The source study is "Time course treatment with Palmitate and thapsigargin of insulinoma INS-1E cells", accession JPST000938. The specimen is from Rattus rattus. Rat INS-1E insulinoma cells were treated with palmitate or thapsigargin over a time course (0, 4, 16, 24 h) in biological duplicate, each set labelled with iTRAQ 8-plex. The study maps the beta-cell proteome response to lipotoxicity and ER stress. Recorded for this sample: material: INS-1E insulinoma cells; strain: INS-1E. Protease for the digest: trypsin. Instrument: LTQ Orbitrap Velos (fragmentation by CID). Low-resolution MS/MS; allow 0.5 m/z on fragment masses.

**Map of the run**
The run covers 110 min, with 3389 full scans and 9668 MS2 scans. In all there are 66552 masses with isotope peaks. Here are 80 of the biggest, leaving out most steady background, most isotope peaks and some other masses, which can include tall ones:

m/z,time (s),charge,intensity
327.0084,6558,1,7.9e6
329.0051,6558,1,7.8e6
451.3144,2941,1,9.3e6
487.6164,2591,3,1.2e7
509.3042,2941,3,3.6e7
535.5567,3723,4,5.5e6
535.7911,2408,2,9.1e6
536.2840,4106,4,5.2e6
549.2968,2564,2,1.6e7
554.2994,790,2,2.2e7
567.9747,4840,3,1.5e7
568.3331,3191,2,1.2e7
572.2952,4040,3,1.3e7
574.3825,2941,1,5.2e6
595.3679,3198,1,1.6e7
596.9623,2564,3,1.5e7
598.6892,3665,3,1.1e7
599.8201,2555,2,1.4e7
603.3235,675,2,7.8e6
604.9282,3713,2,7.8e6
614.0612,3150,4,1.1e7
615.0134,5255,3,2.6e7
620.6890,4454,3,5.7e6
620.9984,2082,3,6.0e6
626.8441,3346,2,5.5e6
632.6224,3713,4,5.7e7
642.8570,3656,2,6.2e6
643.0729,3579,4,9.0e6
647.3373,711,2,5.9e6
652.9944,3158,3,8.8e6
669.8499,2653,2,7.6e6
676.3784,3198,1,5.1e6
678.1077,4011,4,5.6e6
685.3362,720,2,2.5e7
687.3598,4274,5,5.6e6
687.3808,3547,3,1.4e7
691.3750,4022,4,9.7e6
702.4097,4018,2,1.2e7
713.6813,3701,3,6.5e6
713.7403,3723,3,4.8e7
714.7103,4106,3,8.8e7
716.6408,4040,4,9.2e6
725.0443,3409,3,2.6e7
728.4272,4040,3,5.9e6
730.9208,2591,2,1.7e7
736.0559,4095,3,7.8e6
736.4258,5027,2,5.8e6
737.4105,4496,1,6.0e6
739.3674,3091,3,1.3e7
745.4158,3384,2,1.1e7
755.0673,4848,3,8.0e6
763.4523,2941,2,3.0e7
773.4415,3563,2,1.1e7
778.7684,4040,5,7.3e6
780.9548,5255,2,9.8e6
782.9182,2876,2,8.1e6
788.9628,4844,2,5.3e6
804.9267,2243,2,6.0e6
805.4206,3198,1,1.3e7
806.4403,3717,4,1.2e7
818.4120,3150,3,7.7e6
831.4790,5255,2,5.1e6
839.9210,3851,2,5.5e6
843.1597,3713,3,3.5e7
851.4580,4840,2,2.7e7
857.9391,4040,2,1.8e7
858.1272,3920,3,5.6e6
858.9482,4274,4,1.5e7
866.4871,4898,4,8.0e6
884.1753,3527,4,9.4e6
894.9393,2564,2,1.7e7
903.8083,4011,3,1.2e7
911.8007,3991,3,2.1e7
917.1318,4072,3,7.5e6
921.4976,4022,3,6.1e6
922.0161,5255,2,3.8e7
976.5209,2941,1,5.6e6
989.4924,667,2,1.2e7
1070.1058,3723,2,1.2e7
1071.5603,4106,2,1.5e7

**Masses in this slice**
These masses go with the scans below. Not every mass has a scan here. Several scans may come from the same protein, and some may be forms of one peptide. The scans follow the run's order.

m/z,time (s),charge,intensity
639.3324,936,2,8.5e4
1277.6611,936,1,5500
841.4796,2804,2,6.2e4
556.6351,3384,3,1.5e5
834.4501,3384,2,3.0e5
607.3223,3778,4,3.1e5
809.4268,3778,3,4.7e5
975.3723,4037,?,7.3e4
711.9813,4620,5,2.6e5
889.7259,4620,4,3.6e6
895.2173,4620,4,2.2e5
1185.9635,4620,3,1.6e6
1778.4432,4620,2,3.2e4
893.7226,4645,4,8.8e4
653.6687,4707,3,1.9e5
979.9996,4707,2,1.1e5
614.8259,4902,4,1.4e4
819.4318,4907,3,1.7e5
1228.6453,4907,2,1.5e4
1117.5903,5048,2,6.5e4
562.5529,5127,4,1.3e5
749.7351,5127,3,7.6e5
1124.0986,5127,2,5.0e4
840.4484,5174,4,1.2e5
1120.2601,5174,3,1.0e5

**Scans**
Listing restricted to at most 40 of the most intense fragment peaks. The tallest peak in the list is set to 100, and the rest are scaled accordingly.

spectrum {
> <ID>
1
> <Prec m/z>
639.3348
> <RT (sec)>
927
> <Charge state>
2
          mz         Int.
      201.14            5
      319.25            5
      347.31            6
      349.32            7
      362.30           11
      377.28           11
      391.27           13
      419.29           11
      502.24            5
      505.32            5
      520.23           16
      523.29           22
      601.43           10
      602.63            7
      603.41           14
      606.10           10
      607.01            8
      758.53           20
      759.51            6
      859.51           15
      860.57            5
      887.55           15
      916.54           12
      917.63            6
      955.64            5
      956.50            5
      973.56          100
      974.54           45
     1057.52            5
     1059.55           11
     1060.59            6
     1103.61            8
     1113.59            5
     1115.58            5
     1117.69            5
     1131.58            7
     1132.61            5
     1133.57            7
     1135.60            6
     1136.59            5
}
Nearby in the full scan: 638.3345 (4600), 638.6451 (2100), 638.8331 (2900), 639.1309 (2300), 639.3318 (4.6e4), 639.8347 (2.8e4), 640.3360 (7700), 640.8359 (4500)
Proposed peptide: (+304.21)-GGPLEESER
Estimated confidence: 99%
From: Coiled-coil domain containing 9 (Ccdc9, M0RA86, Rattus norvegicus)
Peak labels: 362.30 b1+, 391.27 y3+, 419.29 b2+, 502.24 y4-H2O+, 520.23 y4+, 601.43 a4+, 758.53 b5+, 759.51 b5+ iso1, 859.51 y7+, 860.57 y7+ iso1, 887.55 b6+, 916.54 y8+, 917.63 y8+ iso1, 1103.61 b8+

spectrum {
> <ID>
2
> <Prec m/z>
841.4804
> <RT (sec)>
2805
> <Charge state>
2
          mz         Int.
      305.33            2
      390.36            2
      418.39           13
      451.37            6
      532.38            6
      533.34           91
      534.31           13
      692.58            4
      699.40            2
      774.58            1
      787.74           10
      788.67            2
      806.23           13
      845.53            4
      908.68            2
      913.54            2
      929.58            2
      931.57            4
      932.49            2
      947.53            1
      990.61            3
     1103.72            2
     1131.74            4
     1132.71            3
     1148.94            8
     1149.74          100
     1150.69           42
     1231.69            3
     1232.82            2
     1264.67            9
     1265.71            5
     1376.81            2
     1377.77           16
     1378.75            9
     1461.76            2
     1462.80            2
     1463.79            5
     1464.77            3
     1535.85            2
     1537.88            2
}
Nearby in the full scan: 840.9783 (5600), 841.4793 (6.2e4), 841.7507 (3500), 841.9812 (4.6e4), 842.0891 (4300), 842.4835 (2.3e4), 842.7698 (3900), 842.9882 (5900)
Proposed peptide: (+304.21)-LDPGSSELQK(+304.21)
Estimated confidence: 99%
From: Fatty acid synthase (Fasn, P12785, Rattus norvegicus)
Peak labels: 390.36 a1+, 418.39 b1+, 451.37 y1+, 533.34 b2+, 534.31 b2+ iso1, 692.58 y3+, 774.58 b5+, 990.61 b7+, 1103.72 b8+, 1131.74 y8-H2O+, 1149.74 y8+, 1150.69 y8+ iso1, 1231.69 b9+, 1232.82 b9+ iso1, 1264.67 y9+, 1265.71 y9+ iso1

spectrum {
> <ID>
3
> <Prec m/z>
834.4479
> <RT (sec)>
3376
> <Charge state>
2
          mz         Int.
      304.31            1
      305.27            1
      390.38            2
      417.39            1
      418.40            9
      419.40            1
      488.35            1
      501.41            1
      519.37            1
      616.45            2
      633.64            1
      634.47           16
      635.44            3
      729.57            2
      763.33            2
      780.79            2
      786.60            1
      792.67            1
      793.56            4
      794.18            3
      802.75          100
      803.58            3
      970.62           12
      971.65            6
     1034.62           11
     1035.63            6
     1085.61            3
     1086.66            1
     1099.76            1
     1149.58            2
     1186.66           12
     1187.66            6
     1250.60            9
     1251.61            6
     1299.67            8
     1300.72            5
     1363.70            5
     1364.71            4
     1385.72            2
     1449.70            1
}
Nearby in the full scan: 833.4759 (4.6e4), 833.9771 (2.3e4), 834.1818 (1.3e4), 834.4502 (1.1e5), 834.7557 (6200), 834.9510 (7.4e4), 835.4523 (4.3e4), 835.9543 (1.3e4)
Proposed peptide: (+304.21)-ITDGTM(+15.99)LQAIER
Estimated confidence: 99%
From: Coatomer subunit gamma-2 (Copg2, D4ABY2, Rattus norvegicus)
Peak labels: 304.31 y2+, 390.38 a1+, 417.39 y3+, 418.40 b1+, 419.40 b1+ iso1, 488.35 y4+, 634.47 b3+, 635.44 b3+ iso1, 1034.62 y9+, 1035.63 y9+ iso1, 1250.60 y11+

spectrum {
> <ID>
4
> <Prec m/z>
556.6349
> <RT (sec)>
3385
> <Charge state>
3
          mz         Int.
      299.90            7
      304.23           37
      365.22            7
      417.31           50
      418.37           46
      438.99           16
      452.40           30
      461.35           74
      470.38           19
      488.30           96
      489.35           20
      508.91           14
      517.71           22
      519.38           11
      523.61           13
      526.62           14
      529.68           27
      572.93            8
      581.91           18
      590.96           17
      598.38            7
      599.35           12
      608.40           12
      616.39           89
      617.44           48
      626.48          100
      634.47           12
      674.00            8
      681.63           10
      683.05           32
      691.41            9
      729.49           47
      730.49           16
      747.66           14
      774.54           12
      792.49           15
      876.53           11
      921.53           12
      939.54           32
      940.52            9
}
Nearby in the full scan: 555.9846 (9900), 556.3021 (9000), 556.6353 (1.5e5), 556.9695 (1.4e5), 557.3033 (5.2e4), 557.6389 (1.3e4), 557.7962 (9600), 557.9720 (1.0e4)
The same neutral mass as scan 3, at another charge and at about the same time. The peaks in common include that scan's b3+, y2+, y3+ and y4+.
Proposed peptide: (+304.21)-ITDGTM(+15.99)LQAIER
Estimated confidence: 99%
From: Coatomer subunit gamma-2 (Copg2, D4ABY2, Rattus norvegicus)
Peak labels: 299.90 y5-H2O++, 304.23 y2+, 365.22 y6++, 417.31 y3+, 438.99 y7++, 461.35 b6-H2O++, 470.38 b6++ or y4-H2O+, 488.30 y4+, 508.91 y9-H2O++, 517.71 y9++ or b7-H2O++, 519.38 b2+, 581.91 b8-H2O++, 590.96 b8++, 598.38 y5-H2O+, 599.35 y5-NH3+, 616.39 y5+, 617.44 y5+ iso1, 634.47 b3+, 674.00 b10-H2O++, 683.05 b10++, 691.41 b4+, 729.49 y6+, 730.49 y6+ iso1, 747.66 b11++, 774.54 b5-H2O+, 792.49 b5+, 876.53 y7+, 921.53 b6-H2O+, 939.54 b6+, 940.52 b6+ iso1

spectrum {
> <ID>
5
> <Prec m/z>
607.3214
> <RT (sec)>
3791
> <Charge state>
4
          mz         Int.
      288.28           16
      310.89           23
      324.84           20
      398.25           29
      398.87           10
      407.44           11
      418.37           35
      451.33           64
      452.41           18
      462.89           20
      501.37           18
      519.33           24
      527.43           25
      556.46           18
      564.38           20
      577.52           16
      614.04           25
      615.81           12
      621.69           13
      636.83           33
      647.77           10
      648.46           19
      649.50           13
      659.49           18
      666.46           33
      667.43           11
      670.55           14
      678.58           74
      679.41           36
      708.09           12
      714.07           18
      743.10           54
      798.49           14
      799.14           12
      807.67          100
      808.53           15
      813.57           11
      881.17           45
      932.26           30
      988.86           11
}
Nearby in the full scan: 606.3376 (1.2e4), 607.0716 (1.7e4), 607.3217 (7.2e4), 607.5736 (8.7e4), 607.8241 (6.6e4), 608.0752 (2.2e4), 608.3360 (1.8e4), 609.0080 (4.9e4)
Proposed peptide: (+304.21)-LTFM(+15.99)EEEDK(+304.21)DLYIR
Estimated confidence: 99%
From: Dipeptidyl peptidase 3 (Dpp3, O55096, Rattus norvegicus)
Peak labels: 288.28 y2+, 407.44 b4++, 418.37 b1+, 451.33 y3+, 452.41 y3+ iso1, 501.37 b2-H2O+, 519.33 b2+, 556.46 y6++, 564.38 y4+, 614.04 y7++, 636.83 y12+++, 648.46 b3-H2O+, 666.46 b3+, 667.43 b3+ iso1, 678.58 y8++, 679.41 y5+, 743.10 y9++, 798.49 y10-H2O++, 807.67 y10++, 813.57 b4+, 881.17 y11++, 932.26 b10++, 988.86 b11++

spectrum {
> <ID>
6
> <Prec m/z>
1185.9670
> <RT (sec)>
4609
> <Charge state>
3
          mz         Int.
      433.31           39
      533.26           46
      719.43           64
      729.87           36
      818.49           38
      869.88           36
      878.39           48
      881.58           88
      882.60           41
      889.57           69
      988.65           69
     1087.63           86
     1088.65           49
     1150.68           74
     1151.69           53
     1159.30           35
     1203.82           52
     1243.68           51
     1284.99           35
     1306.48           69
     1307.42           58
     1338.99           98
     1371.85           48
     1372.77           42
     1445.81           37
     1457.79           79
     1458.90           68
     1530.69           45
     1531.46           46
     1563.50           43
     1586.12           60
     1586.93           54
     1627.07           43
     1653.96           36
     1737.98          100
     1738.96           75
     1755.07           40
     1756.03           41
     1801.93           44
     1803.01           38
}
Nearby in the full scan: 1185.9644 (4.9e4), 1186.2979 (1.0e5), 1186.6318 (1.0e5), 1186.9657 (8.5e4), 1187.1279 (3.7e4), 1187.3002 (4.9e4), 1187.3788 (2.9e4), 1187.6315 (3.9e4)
Proposed peptide: (+304.21)-QGLYDRLPPLPVTPGM(+15.99)EGAGVVVAVGEGVSDR
Estimated confidence: 90%
From: Synaptic vesicle membrane protein VAT-1 homolog (Vat1, Q3MIE4, Rattus norvegicus)
Peak labels: 433.31 b1+, 533.26 y5+, 719.43 y7+, 818.49 y8+, 878.39 b13++, 881.58 b5+, 882.60 b5+ iso1, 889.57 y9+, 988.65 y10+, 1087.63 y11+, 1088.65 y11+ iso1, 1150.68 b7+, 1151.69 b7+ iso1, 1203.82 y25++, 1243.68 y13+, 1284.99 b22++, 1371.85 y15+, 1372.77 y15+ iso1, 1457.79 b10+, 1458.90 b10+ iso1, 1653.96 b12+, 1755.07 b13+, 1756.03 b13+ iso1, 1801.93 y19+, 1803.01 y19+ iso1

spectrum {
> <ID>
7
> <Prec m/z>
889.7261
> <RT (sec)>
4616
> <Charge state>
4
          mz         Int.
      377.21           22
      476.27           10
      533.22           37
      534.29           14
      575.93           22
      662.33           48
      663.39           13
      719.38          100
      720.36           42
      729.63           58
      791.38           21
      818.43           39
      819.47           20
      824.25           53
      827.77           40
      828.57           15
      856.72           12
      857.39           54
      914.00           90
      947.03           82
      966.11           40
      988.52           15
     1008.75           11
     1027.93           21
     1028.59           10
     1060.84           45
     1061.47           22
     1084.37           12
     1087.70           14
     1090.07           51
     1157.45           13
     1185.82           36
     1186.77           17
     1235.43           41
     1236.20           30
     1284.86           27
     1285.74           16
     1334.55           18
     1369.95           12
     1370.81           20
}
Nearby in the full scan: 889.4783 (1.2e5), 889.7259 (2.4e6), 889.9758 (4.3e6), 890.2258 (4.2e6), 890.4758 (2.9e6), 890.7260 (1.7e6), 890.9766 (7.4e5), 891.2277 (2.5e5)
Same neutral mass as scan 6, in a different charge state and at about the same time. Shared peaks include scan 6's b22++, y5+, y7+, y8+, y10+ and y11+.
Proposed peptide: (+304.21)-QGLYDRLPPLPVTPGM(+15.99)EGAGVVVAVGEGVSDR
Estimated confidence: 98%
From: Synaptic vesicle membrane protein VAT-1 homolog (Vat1, Q3MIE4, Rattus norvegicus)
Peak labels: 377.21 y3+, 476.27 y4+, 533.22 y5+, 534.29 y5+ iso1, 575.93 b7++, 662.33 y6+, 663.39 y6+ iso1, 719.38 y7+, 720.36 y7+ iso1, 729.63 b10++, 818.43 y8+, 819.47 y8+ iso1, 824.25 y17++, 827.77 b12++, 988.52 y10+, 1028.59 b16++, 1084.37 b17-H2O++, 1087.70 y11+, 1157.45 b19++, 1185.82 b20++, 1235.43 b21++, 1284.86 b22++, 1334.55 b23++, 1369.95 b24++

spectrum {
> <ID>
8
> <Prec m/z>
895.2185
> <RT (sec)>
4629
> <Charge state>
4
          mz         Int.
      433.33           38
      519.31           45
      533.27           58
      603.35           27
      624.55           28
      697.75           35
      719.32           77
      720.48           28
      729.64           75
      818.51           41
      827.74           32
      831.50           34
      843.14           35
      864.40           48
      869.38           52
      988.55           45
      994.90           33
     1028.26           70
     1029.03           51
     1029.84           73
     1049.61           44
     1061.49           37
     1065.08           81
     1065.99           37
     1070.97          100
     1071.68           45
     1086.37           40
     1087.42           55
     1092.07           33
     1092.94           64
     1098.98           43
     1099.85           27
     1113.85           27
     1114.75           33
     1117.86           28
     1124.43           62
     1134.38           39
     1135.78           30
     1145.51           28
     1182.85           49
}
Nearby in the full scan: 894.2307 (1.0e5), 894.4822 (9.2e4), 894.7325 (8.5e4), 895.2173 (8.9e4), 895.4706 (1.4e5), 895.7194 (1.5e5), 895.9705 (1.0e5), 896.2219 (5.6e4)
Proposed peptide: unassigned

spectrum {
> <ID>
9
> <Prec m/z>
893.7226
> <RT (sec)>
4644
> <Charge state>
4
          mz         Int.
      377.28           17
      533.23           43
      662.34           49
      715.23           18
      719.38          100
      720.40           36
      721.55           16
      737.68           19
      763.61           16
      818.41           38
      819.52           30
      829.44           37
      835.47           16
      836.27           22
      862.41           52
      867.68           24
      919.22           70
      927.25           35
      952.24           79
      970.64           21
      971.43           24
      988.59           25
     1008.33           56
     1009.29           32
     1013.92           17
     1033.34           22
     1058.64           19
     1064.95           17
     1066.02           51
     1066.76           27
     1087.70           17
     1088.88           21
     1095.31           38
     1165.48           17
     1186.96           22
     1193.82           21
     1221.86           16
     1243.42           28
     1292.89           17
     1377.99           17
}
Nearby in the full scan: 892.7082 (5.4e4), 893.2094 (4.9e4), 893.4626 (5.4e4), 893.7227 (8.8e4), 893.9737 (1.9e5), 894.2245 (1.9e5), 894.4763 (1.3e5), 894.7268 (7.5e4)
Proposed peptide: (+304.21)-QGLYDRLPPLPVTP(+15.99)GM(+15.99)EGAGVVVAVGEGVSDR
Estimated confidence: 5%
Competing matches: (+304.21)-QGLYDRLP(+15.99)PLPVTPGM(+15.99)EGAGVVVAVGEGVSDR 5%; (+304.21)-QGLYDRLPP(+15.99)LPVTPGM(+15.99)EGAGVVVAVGEGVSDR 5%; (+304.21)-QGLYDRLP(+15.99)PLPVTP(+15.99)GMEGAGVVVAVGEGVSDR 5%; anything else 80%
The peaks do not settle the modification site.
From: Synaptic vesicle membrane protein VAT-1 homolog (Vat1, Q3MIE4, Rattus norvegicus), if the peptide is right
Peak labels, assuming the first: 377.28 y3+, 533.23 y5+, 662.34 y6+, 719.38 y7+, 720.40 y7+ iso1, 818.41 y8+, 970.64 y10-H2O+, 971.43 y10-NH3+, 988.59 y10+, 1087.70 y11+, 1165.48 b19++, 1193.82 b20++, 1243.42 b21++, 1292.89 b22++, 1377.99 b24++

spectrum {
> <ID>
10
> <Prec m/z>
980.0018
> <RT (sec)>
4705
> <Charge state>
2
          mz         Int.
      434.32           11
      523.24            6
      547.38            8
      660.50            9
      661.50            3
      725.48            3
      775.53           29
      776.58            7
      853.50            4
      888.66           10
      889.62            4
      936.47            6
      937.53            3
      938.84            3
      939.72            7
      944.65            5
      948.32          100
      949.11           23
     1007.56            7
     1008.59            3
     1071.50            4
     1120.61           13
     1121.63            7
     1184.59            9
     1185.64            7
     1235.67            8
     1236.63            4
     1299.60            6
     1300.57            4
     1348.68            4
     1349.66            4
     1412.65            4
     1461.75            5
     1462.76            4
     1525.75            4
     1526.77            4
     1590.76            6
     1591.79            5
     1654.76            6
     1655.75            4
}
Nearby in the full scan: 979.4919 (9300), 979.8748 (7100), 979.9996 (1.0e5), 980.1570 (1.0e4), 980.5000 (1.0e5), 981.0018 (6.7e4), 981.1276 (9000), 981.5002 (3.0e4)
Proposed peptide: (+304.21)-ELLDLAM(+15.99)QNAW(+31.99)FR
Estimated confidence: 85%
Competing matches: anything else 15%
From: ATP-dependent RNA helicase DDX42 (Ddx42, A0A8I5ZLP6, Rattus norvegicus)
Peak labels: 434.32 b1+, 523.24 y3-NH3+, 547.38 b2+, 660.50 b3+, 661.50 b3+ iso1, 725.48 y5+, 775.53 b4+, 776.58 b4+ iso1, 853.50 y6+, 888.66 b5+, 889.62 b5+ iso1, 1071.50 y8+, 1184.59 y9+, 1185.64 y9+ iso1, 1299.60 y10+, 1300.57 y10+ iso1, 1348.68 b9+, 1349.66 b9+ iso1, 1412.65 y11+, 1525.75 y12+, 1526.77 y12+ iso1

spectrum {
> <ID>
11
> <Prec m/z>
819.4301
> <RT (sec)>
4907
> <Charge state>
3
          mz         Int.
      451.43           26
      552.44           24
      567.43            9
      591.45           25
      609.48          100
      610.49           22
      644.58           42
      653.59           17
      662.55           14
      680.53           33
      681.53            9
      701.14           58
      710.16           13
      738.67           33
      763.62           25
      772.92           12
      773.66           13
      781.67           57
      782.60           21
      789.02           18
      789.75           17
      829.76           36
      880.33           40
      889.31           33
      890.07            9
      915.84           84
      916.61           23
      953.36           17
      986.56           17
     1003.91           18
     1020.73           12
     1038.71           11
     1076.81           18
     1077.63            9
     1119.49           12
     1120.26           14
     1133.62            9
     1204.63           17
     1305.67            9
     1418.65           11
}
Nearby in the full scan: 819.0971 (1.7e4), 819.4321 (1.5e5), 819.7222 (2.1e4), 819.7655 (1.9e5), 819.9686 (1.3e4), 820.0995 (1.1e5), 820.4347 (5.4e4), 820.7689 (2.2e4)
Proposed peptide: (+304.21)-EM(+15.99)EEFFATLGSLTAGTK(+304.21)
Estimated confidence: 99%
From: Rho GTPase activating protein 22 (Arhgap22, A0A0G2JTT7, Rattus norvegicus)
Peak labels: 451.43 y1+, 552.44 y2+, 567.43 y9-H2O++ or b6++, 591.45 y3-H2O+, 609.48 y3+, 610.49 y3+ iso1, 644.58 b8-H2O++, 653.59 b8++ or y11-H2O++, 662.55 y11++ or y4-H2O+, 680.53 y4+, 681.53 y4+ iso1, 701.14 b9-H2O++, 710.16 b9++, 738.67 b10++, 763.62 y5-H2O+, 772.92 b11-H2O++, 781.67 y5+, 782.60 y5+ iso1, 829.76 b12-H2O++, 880.33 b13-H2O++, 889.31 b13++, 915.84 b14-H2O++, 953.36 b15++, 986.56 b5+, 1020.73 y8-H2O+, 1038.71 y8+, 1133.62 b6+, 1204.63 b7+, 1305.67 b8+, 1418.65 b9+

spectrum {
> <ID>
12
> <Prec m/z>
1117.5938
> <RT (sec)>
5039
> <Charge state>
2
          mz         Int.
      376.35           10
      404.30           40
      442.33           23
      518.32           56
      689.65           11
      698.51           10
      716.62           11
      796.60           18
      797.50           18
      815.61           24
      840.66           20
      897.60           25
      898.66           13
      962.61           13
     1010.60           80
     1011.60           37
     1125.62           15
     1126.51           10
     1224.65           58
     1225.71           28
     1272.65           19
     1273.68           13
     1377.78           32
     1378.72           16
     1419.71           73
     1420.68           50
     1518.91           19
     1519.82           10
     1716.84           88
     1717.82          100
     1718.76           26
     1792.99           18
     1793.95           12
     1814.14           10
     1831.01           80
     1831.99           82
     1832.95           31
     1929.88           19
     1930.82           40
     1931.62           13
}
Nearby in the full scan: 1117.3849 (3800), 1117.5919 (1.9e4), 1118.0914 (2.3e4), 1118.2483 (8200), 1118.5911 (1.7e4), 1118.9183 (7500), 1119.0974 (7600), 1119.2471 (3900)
Proposed peptide: (+304.21)-VNPTVFFDITAD(-18.01)GEPLGR
Estimated confidence: 40%
Competing matches: (+304.21)-VNPTVFFDIT(-18.01)ADGEPLGR 30%; (+304.21)-VNPTVFFDITADGE(-18.01)PLGR 15%; anything else 15%
The peaks do not settle the modification site.
From: Peptidyl-prolyl cis-trans isomerase A (Ppia, P10111, Rattus norvegicus)
Peak labels, assuming the first: 376.35 a1+, 404.30 b1+, 442.33 y4+, 518.32 b2+, 698.51 b4-H2O+, 716.62 b4+, 796.60 y8+, 797.50 b5-H2O+, 815.61 b5+, 897.60 y9+, 898.66 y9+ iso1, 962.61 b6+, 1010.60 y10+, 1011.60 y10+ iso1, 1125.62 y11+, 1126.51 y11+ iso1, 1224.65 b8+, 1225.71 b8+ iso1, 1272.65 y12+, 1273.68 y12+ iso1, 1419.71 y13+, 1420.68 y13+ iso1, 1518.91 y14+, 1519.82 y14+ iso1, 1716.84 y16+, 1717.82 y16+ iso1, 1792.99 b14+, 1793.95 b14+ iso1, 1831.01 y17+, 1831.99 y17+ iso1

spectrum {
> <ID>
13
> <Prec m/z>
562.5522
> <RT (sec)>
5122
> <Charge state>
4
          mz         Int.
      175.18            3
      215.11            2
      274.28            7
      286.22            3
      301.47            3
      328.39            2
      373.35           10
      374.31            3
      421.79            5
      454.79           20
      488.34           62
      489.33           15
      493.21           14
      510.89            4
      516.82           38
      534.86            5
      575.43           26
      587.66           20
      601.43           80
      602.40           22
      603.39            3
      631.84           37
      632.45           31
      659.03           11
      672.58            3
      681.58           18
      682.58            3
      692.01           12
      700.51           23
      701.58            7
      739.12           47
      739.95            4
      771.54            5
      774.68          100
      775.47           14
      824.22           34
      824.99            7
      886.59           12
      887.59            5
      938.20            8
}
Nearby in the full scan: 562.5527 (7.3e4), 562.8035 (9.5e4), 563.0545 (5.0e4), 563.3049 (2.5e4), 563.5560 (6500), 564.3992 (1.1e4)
Proposed peptide: (+304.21)-GHYTEGAELVDAVLDVVR
Estimated confidence: 99%
From: Tubulin beta chain (Tubb4a, A6KQR9, Rattus norvegicus)
Peak labels: 175.18 y1+, 274.28 y2+, 301.47 y5++, 373.35 y3+, 374.31 y3+ iso1, 488.34 y4+, 489.33 y4+ iso1, 493.21 y9++, 510.89 b7++, 575.43 b8++, 601.43 y5+, 602.40 y5+ iso1, 631.84 b9++, 672.58 b10-H2O++, 681.58 b10++, 700.51 y6+, 701.58 y6+ iso1, 739.12 b11++, 771.54 y7+, 774.68 b12++, 824.22 b13++, 886.59 y8+, 887.59 y8+ iso1, 938.20 b15++

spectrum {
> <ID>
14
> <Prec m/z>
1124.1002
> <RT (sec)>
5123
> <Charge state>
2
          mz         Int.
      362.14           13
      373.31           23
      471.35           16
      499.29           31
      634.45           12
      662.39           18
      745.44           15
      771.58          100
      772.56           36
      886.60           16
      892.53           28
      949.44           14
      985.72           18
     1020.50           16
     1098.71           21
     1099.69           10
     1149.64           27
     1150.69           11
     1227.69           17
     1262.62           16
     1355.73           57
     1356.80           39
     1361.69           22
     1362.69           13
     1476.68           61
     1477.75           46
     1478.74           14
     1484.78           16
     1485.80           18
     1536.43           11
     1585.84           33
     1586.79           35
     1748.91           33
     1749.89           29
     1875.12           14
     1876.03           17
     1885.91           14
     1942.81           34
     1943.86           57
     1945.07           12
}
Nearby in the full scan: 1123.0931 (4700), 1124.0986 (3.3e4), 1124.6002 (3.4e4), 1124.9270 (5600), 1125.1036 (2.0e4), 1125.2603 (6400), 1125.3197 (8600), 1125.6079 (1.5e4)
The same neutral mass as scan 13, at another charge and at about the same time. Shared peaks include scan 13's y3+, y7+ and y8+.
Proposed peptide: (+304.21)-GHYTEGAELVDAVLDVVR
Estimated confidence: 99%
From: Tubulin beta chain (Tubb4a, A6KQR9, Rattus norvegicus)
Peak labels: 362.14 b1+, 373.31 y3+, 471.35 a2+ or y4-NH3+, 499.29 b2+, 634.45 a3+, 662.39 b3+, 745.44 b4-H2O+, 771.58 y7+, 772.56 y7+ iso1, 886.60 y8+, 892.53 b5+, 949.44 b6+, 985.72 y9+, 1020.50 b7+, 1098.71 y10+, 1099.69 y10+ iso1, 1149.64 b8+, 1150.69 b8+ iso1, 1227.69 y11+, 1262.62 b9+, 1355.73 y13+, 1356.80 y13+ iso1, 1361.69 b10+, 1362.69 b10+ iso1, 1476.68 b11+, 1477.75 b11+ iso1, 1484.78 y14+, 1485.80 y14+ iso1, 1585.84 y15+, 1586.79 y15+ iso1, 1748.91 y16+, 1749.89 y16+ iso1, 1875.12 b15+, 1876.03 b15+ iso1, 1885.91 y17+

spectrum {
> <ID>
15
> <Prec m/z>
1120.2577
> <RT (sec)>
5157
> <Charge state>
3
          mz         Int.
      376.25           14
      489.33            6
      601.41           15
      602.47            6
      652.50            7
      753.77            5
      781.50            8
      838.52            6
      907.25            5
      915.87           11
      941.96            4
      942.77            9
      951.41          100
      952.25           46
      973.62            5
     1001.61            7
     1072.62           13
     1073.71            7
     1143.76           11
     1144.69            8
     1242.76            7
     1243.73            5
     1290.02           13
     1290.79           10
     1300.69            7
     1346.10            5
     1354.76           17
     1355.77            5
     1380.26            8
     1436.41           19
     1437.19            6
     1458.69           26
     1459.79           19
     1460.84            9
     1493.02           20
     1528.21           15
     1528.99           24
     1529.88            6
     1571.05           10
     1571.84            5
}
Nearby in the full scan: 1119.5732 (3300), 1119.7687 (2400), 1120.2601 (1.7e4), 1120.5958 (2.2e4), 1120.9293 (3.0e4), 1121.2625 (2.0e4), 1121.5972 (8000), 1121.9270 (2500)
Proposed peptide: (+304.21)-ALYEGYAAVTDAPPEC(+57.02)FLTLRDTVLLR
Estimated confidence: 99%
From: Dipeptidyl peptidase 3 (Dpp3, O55096, Rattus norvegicus)
Peak labels: 376.25 b1+, 489.33 b2+, 601.41 y5+, 602.47 y5+ iso1, 652.50 b3+, 781.50 b4+, 838.52 b5+, 915.87 y15++, 951.41 y16++, 973.62 a6+, 1001.61 b6+, 1072.62 b7+, 1073.71 b7+ iso1, 1143.76 b8+, 1144.69 b8+ iso1, 1242.76 b9+, 1243.73 b9+ iso1, 1290.02 y23++, 1458.69 b11+, 1459.79 b11+ iso1, 1529.88 b12+

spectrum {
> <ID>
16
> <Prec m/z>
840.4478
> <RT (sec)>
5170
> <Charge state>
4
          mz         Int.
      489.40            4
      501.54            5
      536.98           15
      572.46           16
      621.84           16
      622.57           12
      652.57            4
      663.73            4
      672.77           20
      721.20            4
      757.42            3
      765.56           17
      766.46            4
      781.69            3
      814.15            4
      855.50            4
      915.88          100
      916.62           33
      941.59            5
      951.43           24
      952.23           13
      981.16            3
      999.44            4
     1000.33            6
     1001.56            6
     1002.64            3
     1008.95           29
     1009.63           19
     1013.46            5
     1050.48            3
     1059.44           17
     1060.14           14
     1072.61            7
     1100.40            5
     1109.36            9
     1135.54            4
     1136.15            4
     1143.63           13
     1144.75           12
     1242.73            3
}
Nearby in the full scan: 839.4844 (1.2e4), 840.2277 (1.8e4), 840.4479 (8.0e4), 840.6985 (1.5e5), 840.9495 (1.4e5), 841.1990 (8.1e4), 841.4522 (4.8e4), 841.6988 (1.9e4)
The same neutral mass as scan 15, at another charge and at about the same time. The peaks in common include that scan's b2+, b3+, b7+, b8+, b9+, y15++ and y16++.
Proposed peptide: (+304.21)-ALYEGYAAVTDAPPEC(+57.02)FLTLRDTVLLR
Estimated confidence: 90%
From: Dipeptidyl peptidase 3 (Dpp3, O55096, Rattus norvegicus)
Peak labels: 489.40 b2+, 536.98 b7++, 572.46 b8++ or y14-H2O+++, 621.84 b9++, 652.57 b3+, 672.77 y17+++ or b10++, 765.56 b12++, 814.15 b13++, 855.50 y7-NH3+, 915.88 y15++, 951.43 y16++, 1008.95 y17++, 1059.44 y18++, 1072.61 b7+, 1143.63 b8+, 1242.73 b9+

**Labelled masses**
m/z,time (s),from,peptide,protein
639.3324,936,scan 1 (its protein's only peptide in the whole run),(+304.21)-GGPLEESER,Ccdc9 (rests on one peptide)
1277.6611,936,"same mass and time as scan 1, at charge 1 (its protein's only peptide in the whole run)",(+304.21)-GGPLEESER,Ccdc9 (rests on one peptide)
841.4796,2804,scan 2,(+304.21)-LDPGSSELQK(+304.21),Fasn
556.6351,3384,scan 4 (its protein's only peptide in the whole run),(+304.21)-ITDGTM(+15.99)LQAIER,Copg2 (rests on one peptide)
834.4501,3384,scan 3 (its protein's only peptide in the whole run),(+304.21)-ITDGTM(+15.99)LQAIER,Copg2 (rests on one peptide)
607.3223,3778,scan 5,(+304.21)-LTFM(+15.99)EEEDK(+304.21)DLYIR,Dpp3
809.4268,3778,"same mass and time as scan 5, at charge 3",(+304.21)-LTFM(+15.99)EEEDK(+304.21)DLYIR,Dpp3
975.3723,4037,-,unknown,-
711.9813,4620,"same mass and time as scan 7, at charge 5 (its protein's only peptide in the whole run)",(+304.21)-QGLYDRLPPLPVTPGM(+15.99)EGAGVVVAVGEGVSDR,Vat1 (rests on one peptide)
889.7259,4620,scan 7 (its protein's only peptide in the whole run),(+304.21)-QGLYDRLPPLPVTPGM(+15.99)EGAGVVVAVGEGVSDR,Vat1 (rests on one peptide)
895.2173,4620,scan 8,unknown,-
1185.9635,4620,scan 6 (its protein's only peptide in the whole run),(+304.21)-QGLYDRLPPLPVTPGM(+15.99)EGAGVVVAVGEGVSDR,Vat1 (rests on one peptide)
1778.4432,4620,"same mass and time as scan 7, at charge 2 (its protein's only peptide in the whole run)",(+304.21)-QGLYDRLPPLPVTPGM(+15.99)EGAGVVVAVGEGVSDR,Vat1 (rests on one peptide)
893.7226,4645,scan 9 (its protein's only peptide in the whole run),(+304.21)-QGLYDRLPPLPVTP(+15.99)GM(+15.99)EGAGVVVAVGEGVSDR (only a guess),"Vat1, if the peptide is right (rests on one peptide)"
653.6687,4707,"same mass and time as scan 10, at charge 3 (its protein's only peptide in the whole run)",(+304.21)-ELLDLAM(+15.99)QNAW(+31.99)FR,Ddx42 (rests on one peptide)
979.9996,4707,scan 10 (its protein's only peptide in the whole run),(+304.21)-ELLDLAM(+15.99)QNAW(+31.99)FR,Ddx42 (rests on one peptide)
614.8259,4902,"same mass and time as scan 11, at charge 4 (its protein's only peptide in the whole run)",(+304.21)-EM(+15.99)EEFFATLGSLTAGTK(+304.21),Arhgap22 (rests on one peptide)
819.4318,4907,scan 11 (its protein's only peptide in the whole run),(+304.21)-EM(+15.99)EEFFATLGSLTAGTK(+304.21),Arhgap22 (rests on one peptide)
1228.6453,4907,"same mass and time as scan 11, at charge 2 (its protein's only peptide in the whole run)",(+304.21)-EM(+15.99)EEFFATLGSLTAGTK(+304.21),Arhgap22 (rests on one peptide)
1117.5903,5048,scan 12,(+304.21)-VNPTVFFDITAD(-18.01)GEPLGR (site uncertain),Ppia
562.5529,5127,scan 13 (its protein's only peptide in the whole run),(+304.21)-GHYTEGAELVDAVLDVVR,Tubb4a (rests on one peptide)
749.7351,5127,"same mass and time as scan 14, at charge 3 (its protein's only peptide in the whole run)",(+304.21)-GHYTEGAELVDAVLDVVR,Tubb4a (rests on one peptide)
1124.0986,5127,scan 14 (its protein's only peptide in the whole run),(+304.21)-GHYTEGAELVDAVLDVVR,Tubb4a (rests on one peptide)
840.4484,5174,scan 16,(+304.21)-ALYEGYAAVTDAPPEC(+57.02)FLTLRDTVLLR,Dpp3
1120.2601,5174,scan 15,(+304.21)-ALYEGYAAVTDAPPEC(+57.02)FLTLRDTVLLR,Dpp3

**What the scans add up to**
- Scans 5, 15 and 16: 2 peptides of Dipeptidyl peptidase 3 (Dpp3, O55096, Rattus norvegicus). These scans cover residues 424-437 and 639-665 of its 738 residues.